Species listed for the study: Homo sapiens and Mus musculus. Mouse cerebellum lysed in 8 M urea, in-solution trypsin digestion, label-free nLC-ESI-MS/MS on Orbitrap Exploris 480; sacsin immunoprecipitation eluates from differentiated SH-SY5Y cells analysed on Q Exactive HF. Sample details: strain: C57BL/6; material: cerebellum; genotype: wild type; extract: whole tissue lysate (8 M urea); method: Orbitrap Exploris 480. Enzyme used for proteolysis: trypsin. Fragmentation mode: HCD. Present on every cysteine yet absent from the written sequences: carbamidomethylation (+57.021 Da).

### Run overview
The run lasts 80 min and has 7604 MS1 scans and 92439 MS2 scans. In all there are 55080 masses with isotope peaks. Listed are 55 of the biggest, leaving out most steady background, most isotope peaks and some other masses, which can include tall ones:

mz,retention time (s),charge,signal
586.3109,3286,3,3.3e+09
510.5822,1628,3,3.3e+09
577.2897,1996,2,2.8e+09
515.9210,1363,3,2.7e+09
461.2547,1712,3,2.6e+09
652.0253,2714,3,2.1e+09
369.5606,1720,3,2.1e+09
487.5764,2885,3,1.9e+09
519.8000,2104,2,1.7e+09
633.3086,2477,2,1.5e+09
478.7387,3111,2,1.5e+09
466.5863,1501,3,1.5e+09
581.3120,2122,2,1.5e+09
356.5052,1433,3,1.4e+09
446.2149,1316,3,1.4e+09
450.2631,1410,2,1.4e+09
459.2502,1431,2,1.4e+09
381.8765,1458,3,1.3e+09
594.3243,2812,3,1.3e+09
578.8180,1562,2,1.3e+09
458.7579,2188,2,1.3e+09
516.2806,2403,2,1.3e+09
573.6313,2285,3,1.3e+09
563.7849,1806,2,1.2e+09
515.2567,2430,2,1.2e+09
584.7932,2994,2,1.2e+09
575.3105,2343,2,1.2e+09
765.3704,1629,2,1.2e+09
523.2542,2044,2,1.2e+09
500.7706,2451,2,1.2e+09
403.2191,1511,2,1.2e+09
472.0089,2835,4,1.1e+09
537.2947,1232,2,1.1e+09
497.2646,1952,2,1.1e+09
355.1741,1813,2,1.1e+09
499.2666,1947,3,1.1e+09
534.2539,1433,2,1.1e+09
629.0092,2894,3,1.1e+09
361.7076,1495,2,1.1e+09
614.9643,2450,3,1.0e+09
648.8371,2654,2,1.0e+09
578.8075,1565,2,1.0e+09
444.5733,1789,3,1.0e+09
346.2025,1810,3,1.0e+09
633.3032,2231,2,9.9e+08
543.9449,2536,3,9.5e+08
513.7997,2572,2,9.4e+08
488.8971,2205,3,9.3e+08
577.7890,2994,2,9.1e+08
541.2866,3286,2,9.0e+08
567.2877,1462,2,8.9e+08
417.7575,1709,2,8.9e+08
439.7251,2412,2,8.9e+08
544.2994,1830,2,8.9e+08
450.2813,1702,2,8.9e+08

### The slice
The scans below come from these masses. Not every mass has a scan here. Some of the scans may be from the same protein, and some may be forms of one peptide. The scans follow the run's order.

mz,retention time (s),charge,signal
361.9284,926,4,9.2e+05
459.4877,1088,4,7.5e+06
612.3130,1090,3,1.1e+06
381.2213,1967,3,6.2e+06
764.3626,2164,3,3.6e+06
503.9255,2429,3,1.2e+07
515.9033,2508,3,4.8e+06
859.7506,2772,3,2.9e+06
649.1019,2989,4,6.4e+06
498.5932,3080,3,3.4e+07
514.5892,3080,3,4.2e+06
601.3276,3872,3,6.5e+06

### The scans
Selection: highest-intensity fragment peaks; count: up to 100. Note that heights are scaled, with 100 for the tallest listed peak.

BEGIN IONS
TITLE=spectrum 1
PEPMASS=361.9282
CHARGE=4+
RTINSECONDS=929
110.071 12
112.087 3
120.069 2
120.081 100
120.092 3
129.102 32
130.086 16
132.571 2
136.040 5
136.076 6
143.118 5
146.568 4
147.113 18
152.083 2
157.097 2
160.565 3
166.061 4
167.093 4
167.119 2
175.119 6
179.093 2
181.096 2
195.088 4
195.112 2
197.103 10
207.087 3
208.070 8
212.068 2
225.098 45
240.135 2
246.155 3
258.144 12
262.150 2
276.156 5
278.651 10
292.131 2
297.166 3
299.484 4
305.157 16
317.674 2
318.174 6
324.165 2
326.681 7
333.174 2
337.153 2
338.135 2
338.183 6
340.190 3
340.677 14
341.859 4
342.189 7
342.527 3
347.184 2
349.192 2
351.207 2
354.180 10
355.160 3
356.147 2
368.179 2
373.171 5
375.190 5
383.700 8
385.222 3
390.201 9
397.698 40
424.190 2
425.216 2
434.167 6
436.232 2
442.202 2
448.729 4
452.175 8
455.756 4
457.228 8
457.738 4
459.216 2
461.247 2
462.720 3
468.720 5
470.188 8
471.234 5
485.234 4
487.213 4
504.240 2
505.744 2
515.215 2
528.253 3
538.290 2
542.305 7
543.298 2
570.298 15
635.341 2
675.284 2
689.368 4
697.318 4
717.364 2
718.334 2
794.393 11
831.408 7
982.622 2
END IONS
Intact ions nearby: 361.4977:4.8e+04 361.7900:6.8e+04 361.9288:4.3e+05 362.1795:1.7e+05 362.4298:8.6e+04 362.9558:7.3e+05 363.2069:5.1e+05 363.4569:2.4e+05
Best hit: SHIDRANFNNEK - 0.99
Source protein: Acylphosphatase-1 (Acyp1, P56376)
Assignments:
imm F: 120.081
b2: 225.098
b7++: 397.698
y1-H2O: 129.102
y1: 147.113
y1-NH3: 130.086
b5++: 305.157
b6++: 340.677
y2-H2O: 258.144
imm H: 110.071
b7: 794.393
a2: 197.103
y3: 390.201
int(RAN): 342.189
b3: 338.183
y3-NH3: 373.171
y2: 276.156
b8++: 471.234
y4-NH3: 487.213
int(IDR): 385.222
b8-NH3++: 462.720
b9++: 528.253
b2-H2O: 207.087
imm R-NH3: 112.087
y4: 504.240

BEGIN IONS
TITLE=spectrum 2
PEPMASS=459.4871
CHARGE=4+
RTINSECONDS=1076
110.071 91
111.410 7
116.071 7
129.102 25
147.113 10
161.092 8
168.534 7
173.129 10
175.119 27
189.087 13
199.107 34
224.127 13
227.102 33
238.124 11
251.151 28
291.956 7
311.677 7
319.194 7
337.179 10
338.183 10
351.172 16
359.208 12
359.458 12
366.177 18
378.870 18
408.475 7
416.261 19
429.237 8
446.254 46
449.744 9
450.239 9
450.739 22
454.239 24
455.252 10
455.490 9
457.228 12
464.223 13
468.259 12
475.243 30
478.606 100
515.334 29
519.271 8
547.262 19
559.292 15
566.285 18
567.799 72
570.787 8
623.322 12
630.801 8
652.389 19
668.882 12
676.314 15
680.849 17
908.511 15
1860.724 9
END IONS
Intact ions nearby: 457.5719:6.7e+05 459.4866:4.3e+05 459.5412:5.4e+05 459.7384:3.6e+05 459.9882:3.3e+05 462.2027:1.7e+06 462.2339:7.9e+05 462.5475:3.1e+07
Best hit: HLSHPEPEQQHVIQR - 0.99
Source protein: Apoptotic chromatin condensation inducer in the nucleus (Acin1, Q9JIX8)
Assignments:
imm H: 110.071
y9++: 567.799
int(PE-CO): 199.107
int(PE): 227.102
b4: 475.243
y4: 515.334
b2: 251.151
y1: 175.119
y11+++: 454.239
y5: 652.389
y3: 416.261
y9+++: 378.870
y11++: 680.849
b6++: 351.172
y9-NH3++: 559.292
y7: 908.511
b8++: 464.223
b4-H2O: 457.228
y10-H2O++: 623.322
b4++: 238.124
b3: 338.183
y8++: 519.271

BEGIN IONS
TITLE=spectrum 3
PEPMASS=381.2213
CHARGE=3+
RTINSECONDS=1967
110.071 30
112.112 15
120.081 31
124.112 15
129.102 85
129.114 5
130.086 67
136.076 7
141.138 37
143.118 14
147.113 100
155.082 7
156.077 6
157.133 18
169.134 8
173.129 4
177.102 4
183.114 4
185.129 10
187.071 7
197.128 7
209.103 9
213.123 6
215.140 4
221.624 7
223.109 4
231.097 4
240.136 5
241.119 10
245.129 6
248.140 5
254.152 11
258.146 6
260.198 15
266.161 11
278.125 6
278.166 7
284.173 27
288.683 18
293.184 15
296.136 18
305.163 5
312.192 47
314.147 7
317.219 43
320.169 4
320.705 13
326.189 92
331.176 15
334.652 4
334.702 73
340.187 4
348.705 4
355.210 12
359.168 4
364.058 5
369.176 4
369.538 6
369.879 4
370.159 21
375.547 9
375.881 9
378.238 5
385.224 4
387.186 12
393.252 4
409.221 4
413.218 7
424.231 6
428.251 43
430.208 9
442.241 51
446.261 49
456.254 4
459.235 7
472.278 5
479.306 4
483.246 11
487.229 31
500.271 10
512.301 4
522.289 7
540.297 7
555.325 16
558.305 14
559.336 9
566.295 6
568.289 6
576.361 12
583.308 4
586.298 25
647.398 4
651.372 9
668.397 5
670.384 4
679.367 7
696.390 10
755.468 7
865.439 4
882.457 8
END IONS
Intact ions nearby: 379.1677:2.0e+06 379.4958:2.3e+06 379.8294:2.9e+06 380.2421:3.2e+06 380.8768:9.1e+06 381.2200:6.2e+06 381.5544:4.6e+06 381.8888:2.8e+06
Best hit: KEELT(-18.01)LEGIK - 0.90
Source protein: Eukaryotic initiation factor 4A-II (Eif4a2, P10630)
Assignments:
y1: 147.113
y1-H2O: 129.102
y1-NH3: 130.086
y4: 446.261
y4-H2O: 428.251
y3: 317.219
b3-NH3: 370.159
y2: 260.198
b3: 387.186
b4-NH3: 483.246
b4: 500.271
b6: 696.390
b2-NH3: 241.119
y5: 559.336
parent-NH3+++ isotope: 375.881
parent-NH3+++: 375.547
b8: 882.457
b7++: 413.218
y7: 755.468
b6-NH3: 679.367
b2: 258.146
b2-H2O: 240.136
y7++: 378.238
a6: 668.397
a4: 472.278
b5: 583.308
b6-NH3++: 340.187
b8-NH3: 865.439
b3-H2O: 369.176
b6++: 348.705

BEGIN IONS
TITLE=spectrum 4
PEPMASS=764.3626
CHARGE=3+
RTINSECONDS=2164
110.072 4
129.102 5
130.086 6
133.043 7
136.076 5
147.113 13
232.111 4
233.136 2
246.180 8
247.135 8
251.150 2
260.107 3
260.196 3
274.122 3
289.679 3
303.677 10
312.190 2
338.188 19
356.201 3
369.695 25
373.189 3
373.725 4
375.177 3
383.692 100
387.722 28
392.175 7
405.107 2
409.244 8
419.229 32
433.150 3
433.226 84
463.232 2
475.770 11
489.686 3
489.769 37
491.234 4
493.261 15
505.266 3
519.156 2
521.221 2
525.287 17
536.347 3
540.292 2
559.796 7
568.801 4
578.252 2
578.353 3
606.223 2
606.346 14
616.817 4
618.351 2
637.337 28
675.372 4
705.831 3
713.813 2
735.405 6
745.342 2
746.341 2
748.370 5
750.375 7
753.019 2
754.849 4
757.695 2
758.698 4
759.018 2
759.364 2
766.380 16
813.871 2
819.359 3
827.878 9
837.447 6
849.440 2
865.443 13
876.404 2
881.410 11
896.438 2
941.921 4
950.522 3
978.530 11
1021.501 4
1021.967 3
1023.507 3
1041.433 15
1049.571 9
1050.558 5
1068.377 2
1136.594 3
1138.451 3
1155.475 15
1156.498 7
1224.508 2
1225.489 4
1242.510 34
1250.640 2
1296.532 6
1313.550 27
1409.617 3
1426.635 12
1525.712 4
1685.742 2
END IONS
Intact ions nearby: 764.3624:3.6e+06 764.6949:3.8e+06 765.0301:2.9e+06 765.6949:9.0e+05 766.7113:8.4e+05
Best hit: RQAHLCVLASNCDEPMYVK - 0.99
Source protein: Small ribosomal subunit protein eS12 (Rps12, P63323)
Assignments:
b6++: 383.692
b7++: 433.226
b8++: 489.769
y10: 1242.510
y5: 637.337
y11: 1313.550
b3-H2O: 338.188
b9++: 525.287
b6: 766.380
y9: 1155.475
y8: 1041.433
b4: 493.261
b5: 606.346
y1: 147.113
b7: 865.443
y12: 1426.635
b8: 978.530
y7: 881.410
b5++: 303.677
b9: 1049.571
b14++: 827.878
y2: 246.180
b4++: 247.135
y3: 409.244
imm C(cam): 133.043
b10-H2O++: 559.796
a7: 837.447
y11-NH3: 1296.532
y1-NH3: 130.086
y1-H2O: 129.102
imm Y: 136.076
b6-H2O: 748.370
b13-NH3++: 754.849
y10-NH3: 1225.489
imm H: 110.072
b10++: 568.801
int(CV-CO): 232.111
parent-NH3+++: 758.698
b11-H2O++: 616.817
b13: 1525.712
int(PMYV): 491.234
b16++: 941.921
a5: 578.353
y9-NH3: 1138.451
b14-NH3++: 819.359
b12++: 705.831
int(LCV): 373.189
y12-NH3: 1409.617
b6-NH3++: 375.177
int(LC): 274.122
b10: 1136.594
b3: 356.201
int(CV): 260.107
int(ASNC): 433.150
int(CDE): 405.107
y8++: 521.221
y10-H2O: 1224.508
y14: 1685.742
b11: 1250.640
y4: 540.292
int(HL): 251.150
y12++: 713.813
b15++: 876.404
y9++: 578.252

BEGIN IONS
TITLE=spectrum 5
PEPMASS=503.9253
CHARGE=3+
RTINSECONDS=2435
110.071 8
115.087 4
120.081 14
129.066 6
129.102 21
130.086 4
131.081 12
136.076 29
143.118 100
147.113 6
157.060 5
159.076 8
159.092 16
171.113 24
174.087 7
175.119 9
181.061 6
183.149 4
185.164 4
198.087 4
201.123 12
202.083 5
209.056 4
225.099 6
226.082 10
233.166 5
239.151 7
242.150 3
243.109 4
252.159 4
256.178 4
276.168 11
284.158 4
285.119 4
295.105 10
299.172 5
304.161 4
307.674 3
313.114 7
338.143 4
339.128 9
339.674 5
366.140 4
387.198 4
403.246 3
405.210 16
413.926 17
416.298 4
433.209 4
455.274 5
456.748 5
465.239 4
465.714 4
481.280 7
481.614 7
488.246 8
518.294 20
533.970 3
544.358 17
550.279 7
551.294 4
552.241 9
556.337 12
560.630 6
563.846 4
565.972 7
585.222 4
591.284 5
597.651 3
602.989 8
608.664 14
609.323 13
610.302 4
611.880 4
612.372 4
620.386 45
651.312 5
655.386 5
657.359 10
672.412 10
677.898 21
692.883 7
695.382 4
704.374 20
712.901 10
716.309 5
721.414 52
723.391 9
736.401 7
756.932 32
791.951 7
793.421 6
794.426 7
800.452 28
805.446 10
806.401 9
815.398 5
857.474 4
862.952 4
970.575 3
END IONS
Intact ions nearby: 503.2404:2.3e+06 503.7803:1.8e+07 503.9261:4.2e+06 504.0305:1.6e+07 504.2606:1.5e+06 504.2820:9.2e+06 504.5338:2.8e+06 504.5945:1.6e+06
Best hit: VRFM(+15.99)QQWLETR - 0.99
Source protein: Acylphosphatase-1 (Acyp1, P56376)
Assignments:
y4: 518.294
y5: 704.374
imm W: 159.092
y3: 405.210
b2-NH3++: 120.081
y2: 276.168
b6: 806.401
y1: 175.119
b4: 550.279
b2-NH3: 239.151
b5++: 339.674
b2: 256.178
y3-H2O: 387.198
b3: 403.246
Looks chimeric with: GLQNSASDLRGQLQQLRK/4 at m/z 503.78, with y1 147.113, b2 171.113, b3 299.172, y3 416.298, y4 544.358, y5 672.412, y8 970.575

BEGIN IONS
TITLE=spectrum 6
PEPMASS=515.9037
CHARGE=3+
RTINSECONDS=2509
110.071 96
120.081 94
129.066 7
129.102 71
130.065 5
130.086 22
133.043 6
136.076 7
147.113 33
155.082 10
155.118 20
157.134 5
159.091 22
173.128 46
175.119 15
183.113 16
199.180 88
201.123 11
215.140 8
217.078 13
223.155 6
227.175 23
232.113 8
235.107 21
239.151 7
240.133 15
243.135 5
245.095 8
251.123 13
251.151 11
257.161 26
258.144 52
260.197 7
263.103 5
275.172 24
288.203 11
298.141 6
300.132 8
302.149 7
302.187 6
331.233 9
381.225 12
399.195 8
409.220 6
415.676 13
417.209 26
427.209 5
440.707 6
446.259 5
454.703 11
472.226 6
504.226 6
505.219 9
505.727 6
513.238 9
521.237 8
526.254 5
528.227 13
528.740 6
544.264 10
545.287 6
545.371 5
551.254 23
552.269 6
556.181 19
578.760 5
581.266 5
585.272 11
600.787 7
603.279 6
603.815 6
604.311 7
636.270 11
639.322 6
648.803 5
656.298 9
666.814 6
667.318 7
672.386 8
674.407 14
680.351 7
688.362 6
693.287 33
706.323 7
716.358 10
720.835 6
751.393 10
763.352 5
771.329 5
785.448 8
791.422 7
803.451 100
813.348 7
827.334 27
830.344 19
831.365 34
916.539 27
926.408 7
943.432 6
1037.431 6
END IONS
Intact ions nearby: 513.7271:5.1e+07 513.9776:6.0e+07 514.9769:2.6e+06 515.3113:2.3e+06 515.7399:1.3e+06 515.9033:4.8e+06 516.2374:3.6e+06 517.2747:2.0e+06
Best hit: DFT(-18.01)VSALHGDMDQK - 0.75; or D(-18.01)FTVSALHGDMDQK - 0.10
Positional isomers that this scan does not fully resolve.
Source protein: Eukaryotic initiation factor 4A-II (Eif4a2, P10630)
Assignments for the leading candidate:
imm H: 110.071
imm F: 120.081
y1-H2O: 129.102
y2-NH3: 258.144
y6: 693.287
y1: 147.113
y2-H2O: 257.161
y2: 275.172
y10++: 551.254
y1-NH3: 130.086
a2: 235.107
y7: 830.344
y7++: 415.676
y5: 636.270
b6-H2O: 585.272
b7: 716.358
b10++: 513.238
b2-H2O: 245.095
y4: 521.237
y11++: 600.787
y8-NH3: 926.408
y8++: 472.226
b10-H2O++: 504.226
b6: 603.279
a7: 688.362
y8: 943.432
int(SALH): 409.220
b11++: 578.760
b8++: 427.209
b2: 263.103

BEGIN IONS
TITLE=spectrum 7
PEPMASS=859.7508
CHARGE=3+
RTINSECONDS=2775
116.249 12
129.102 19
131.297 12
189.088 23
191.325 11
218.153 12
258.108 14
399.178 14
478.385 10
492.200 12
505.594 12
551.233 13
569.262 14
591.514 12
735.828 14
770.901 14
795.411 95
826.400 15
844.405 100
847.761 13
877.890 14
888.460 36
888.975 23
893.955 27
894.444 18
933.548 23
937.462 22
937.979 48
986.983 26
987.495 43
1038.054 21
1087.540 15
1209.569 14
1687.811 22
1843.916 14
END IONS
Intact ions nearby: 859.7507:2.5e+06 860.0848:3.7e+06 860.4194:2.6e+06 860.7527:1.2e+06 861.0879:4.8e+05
Best hit: TSSESIVSVPASSTSGS(+79.97)PSRVIYAK - 0.50; or TSSESIVSVPASSTS(+79.97)GSPSRVIYAK - 0.10; or TSSESIVSVPASS(+79.97)TSGSPSRVIYAK - 0.10; or TSSESIVSVPAS(+79.97)STSGSPSRVIYAK - 0.10; or something unlisted - 0.20
Positional isomers that this scan does not fully resolve.
Source protein: Actin-binding LIM protein 2 (Ablim2, Q8BL65)
Assignments for the leading candidate:
y16++: 844.405
y16-H3PO4++: 795.411
b10: 987.495
y18-H3PO4++: 888.460
y17++: 893.955
y19++: 986.983
y8: 933.548
b2: 189.088
y16: 1687.811
y18++: 937.462
y21-H3PO4++: 1038.054
y1-H2O: 129.102
b3-H2O: 258.108
y2: 218.153
b5: 492.200

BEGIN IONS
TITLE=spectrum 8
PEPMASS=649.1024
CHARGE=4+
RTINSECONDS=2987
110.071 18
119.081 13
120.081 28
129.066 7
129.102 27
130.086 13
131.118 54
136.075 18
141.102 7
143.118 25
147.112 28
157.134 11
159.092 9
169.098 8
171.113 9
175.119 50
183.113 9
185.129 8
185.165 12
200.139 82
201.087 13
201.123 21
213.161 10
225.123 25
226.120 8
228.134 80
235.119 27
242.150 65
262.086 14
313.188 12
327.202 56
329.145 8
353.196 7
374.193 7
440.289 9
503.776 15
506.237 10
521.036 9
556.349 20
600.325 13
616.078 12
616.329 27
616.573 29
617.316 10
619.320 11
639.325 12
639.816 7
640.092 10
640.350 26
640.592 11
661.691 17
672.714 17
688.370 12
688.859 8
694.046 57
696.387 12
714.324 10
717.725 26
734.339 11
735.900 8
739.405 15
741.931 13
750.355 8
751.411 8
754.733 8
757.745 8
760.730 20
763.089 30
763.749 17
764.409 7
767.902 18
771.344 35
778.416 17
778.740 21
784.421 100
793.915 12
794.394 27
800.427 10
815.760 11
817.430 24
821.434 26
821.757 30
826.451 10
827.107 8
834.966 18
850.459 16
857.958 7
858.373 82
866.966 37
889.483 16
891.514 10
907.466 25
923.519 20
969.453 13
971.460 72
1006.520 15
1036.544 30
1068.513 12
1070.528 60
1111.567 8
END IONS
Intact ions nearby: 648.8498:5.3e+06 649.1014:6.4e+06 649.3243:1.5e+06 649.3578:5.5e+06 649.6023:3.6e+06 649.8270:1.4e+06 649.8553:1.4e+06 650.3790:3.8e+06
Best hit: LQAEAPHIVVGTPGRVFDM(+15.99)LNRR with an M+1 precursor - 0.75; or LQAEAPHIVVGTP(+15.99)GRVFDMLNRR with an M+1 precursor - 0.20
Positional isomers that this scan does not fully resolve.
Source protein: Eukaryotic initiation factor 4A-II (Eif4a2, P10630)
Assignments for the leading candidate:
y21+++: 784.421
b2: 242.150
y18+++: 694.046
y1: 175.119
y15++: 866.966
imm F: 120.081
y10++: 640.350
y19+++: 717.725
b2-NH3: 225.123
y14++: 817.430
y16++: 923.519
y20+++: 760.730
imm H: 110.071
y15-CH4SO++: 834.966
y13++: 767.902
y17+++: 661.691
b12-NH3++: 600.325
b3: 313.188
y16-CH4SO++: 891.514
y11++: 688.859
y13-CH4SO++: 735.900
y22+++: 827.107
int(QAE): 329.145
b21+++: 754.733
y5++: 353.196
b7++: 374.193
y15-H2O++: 857.958

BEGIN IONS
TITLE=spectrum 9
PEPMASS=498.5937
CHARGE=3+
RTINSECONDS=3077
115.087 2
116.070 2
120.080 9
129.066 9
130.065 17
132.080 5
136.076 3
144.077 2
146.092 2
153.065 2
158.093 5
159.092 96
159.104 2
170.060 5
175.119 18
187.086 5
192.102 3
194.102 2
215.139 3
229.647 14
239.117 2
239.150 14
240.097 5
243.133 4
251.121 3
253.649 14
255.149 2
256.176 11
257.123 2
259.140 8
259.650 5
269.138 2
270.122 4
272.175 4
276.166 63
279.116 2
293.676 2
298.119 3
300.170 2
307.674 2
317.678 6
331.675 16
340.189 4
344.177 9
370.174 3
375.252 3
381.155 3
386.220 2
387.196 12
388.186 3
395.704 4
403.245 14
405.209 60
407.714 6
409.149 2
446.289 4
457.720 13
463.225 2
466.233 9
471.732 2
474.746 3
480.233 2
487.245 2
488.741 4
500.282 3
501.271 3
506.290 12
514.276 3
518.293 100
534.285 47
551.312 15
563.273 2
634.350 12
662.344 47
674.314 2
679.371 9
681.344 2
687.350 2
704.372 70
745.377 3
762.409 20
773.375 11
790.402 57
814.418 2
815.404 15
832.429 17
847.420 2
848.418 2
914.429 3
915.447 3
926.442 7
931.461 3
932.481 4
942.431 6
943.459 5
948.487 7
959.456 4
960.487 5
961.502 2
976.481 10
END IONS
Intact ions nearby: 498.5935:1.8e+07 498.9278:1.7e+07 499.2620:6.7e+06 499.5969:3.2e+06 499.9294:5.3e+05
Compared with scan 5, this peptide measures about 15.99 Da lighter. Recurring here: that scan's b2, b3, y1, y2, y3, y4 and y5. Moved by the same mass, divided by the ion's charge: that scan's b4 to 534.285, b5++ to 331.675, b6 to 790.402.
Best hit: VRFMQQWLETR - 0.99
Source protein: Acylphosphatase-1 (Acyp1, P56376)
Assignments:
y4: 518.293
imm W: 159.092
y5: 704.372
y2: 276.166
y3: 405.209
b6: 790.402
b5: 662.344
b4: 534.285
a6: 762.409
y1: 175.119
y6: 832.429
b5++: 331.675
y6-NH3: 815.404
b2-NH3: 239.150
b3: 403.245
a4: 506.290
y3-H2O: 387.196
a5: 634.350
b2: 256.176
b6-NH3: 773.375
b7: 976.481
y5-NH3++: 344.177
b2-NH3++: 120.080
y2-NH3: 259.140
a7: 948.487
y6-H2O++: 407.714
y1-NH3: 158.093
y7: 960.487
y4++: 259.650
y7-NH3: 943.459
b7-NH3: 959.456
b6++: 395.704
int(WL-CO): 272.175
int(LE): 243.133
b7++: 488.741
a3: 375.252
int(FM-CO): 251.121
y4-NH3: 501.271
y3-NH3: 388.186
y4-H2O: 500.282
int(LE-CO): 215.139
int(WL): 300.170
y6-H2O: 814.418
y5-NH3: 687.350
b3-NH3: 386.220
int(RFMQ): 563.273
y3-H2O++: 194.102
b7-NH3++: 480.233
int(FM): 279.116
int(QQ): 257.123

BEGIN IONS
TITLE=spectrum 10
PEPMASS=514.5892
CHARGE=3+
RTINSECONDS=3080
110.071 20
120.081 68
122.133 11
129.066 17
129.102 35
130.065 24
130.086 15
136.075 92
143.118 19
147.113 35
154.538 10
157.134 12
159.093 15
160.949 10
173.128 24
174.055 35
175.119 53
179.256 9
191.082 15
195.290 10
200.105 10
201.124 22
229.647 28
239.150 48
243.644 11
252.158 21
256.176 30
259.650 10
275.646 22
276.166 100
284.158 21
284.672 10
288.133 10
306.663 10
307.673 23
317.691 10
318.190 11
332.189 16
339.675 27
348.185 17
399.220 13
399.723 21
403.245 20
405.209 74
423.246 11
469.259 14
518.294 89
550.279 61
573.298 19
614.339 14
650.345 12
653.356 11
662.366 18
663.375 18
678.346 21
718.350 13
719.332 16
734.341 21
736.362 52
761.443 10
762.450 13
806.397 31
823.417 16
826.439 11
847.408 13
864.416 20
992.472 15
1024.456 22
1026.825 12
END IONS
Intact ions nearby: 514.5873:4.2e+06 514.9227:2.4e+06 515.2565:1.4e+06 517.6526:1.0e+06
Relative to scan 5, this peptide measures about 31.99 Da heavier. Recurring here: scan 5's b3, b4, b5++, b6, y1, y2, y3 and y4. Shifted by that mass: that scan's y5 to 736.362.
Best hit: VRFM(+15.99)QQW(+31.99)LETR - 0.90
Source protein: Acylphosphatase-1 (Acyp1, P56376)
Assignments:
y2: 276.166
y4: 518.294
y3: 405.209
b2-NH3++: 120.081
b4: 550.279
y1: 175.119
y5: 736.362
b2-NH3: 239.150
b6: 806.397
b2: 256.176
b5++: 339.675
b4++: 275.646
b7: 1024.456
b5: 678.346
b3: 403.245
y6: 864.416
y5-NH3: 719.332
imm W: 159.093
y7: 992.472
b5-CH4SO: 614.339
y5-H2O: 718.350
a5: 650.345
y4++: 259.650

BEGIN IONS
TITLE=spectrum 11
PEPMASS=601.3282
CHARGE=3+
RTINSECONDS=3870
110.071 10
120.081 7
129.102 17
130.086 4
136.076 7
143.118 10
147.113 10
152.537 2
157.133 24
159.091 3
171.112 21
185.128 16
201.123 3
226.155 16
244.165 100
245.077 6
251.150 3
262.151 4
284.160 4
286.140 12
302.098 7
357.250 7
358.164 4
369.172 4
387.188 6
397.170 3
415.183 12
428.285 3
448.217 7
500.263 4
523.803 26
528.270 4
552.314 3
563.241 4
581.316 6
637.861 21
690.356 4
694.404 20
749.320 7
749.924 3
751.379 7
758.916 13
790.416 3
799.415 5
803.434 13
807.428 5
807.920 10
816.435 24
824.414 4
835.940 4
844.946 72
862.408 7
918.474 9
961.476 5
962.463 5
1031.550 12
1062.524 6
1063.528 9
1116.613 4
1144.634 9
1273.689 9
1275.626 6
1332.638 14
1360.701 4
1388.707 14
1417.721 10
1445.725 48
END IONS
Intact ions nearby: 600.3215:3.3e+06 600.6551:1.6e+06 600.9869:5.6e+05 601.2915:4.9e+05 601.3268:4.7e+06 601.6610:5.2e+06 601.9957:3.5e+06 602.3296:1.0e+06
Best hit: LGDEILDYRDLAALPK - 0.99
Source protein: Actin-binding LIM protein 2 (Ablim2, Q8BL65)
Assignments:
y2: 244.165
y15++: 844.946
b13: 1445.725
y9++: 523.803
y14++: 816.435
y11++: 637.861
b2: 171.112
y12++: 694.404
y1-H2O: 129.102
y2-H2O: 226.155
y13++: 758.916
b4: 415.183
b3: 286.140
y1: 147.113
a2: 143.118
y14-NH3++: 807.920
int(GDE): 302.098
y3: 357.250
imm Y: 136.076
y10++: 581.316
int(DE): 245.077
a4: 387.188
y14-H2O++: 807.428
b5: 528.270
y1-NH3: 130.086
y15-H2O++: 835.940
y13-H2O++: 749.924
b4-H2O: 397.170
y4: 428.285
Looks chimeric with: ALLSTLHTVLWDGESR/3 at m/z 599.99, with b2 185.128, y2 262.151, y4 448.217, y5 563.241, y6 749.320, y7 862.408, y8 961.476, y9 1062.524

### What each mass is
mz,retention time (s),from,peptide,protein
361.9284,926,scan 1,SHIDRANFNNEK,Acyp1
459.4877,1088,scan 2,HLSHPEPEQQHVIQR,Acin1
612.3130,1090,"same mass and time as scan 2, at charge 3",HLSHPEPEQQHVIQR,Acin1
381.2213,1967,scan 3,KEELT(-18.01)LEGIK,Eif4a2
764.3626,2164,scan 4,RQAHLCVLASNCDEPMYVK,Rps12
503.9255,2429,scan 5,VRFM(+15.99)QQWLETR,Acyp1
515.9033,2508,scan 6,DFT(-18.01)VSALHGDMDQK (site uncertain),Eif4a2
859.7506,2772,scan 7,TSSESIVSVPASSTSGS(+79.97)PSRVIYAK (site uncertain),Ablim2
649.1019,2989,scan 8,LQAEAPHIVVGTPGRVFDM(+15.99)LNRR with an M+1 precursor (site uncertain),Eif4a2
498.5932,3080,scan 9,VRFMQQWLETR,Acyp1
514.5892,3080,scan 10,VRFM(+15.99)QQW(+31.99)LETR,Acyp1
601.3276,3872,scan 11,LGDEILDYRDLAALPK,Ablim2

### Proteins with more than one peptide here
- Scans 1, 5, 9 and 10: 2 peptides of Acylphosphatase-1 (Acyp1, P56376). These scans cover residues 59-69 and 74-85 of its 99 residues.
- Scans 3, 6 and 8: 3 peptides of Eukaryotic initiation factor 4A-II (Eif4a2, P10630). These scans cover residues 148-170, 239-248 and 297-310 of its 407 residues.
- Scans 7 and 11: 2 peptides of Actin-binding LIM protein 2 (Ablim2, Q8BL65). These scans cover residues 278-318 of its 612 residues.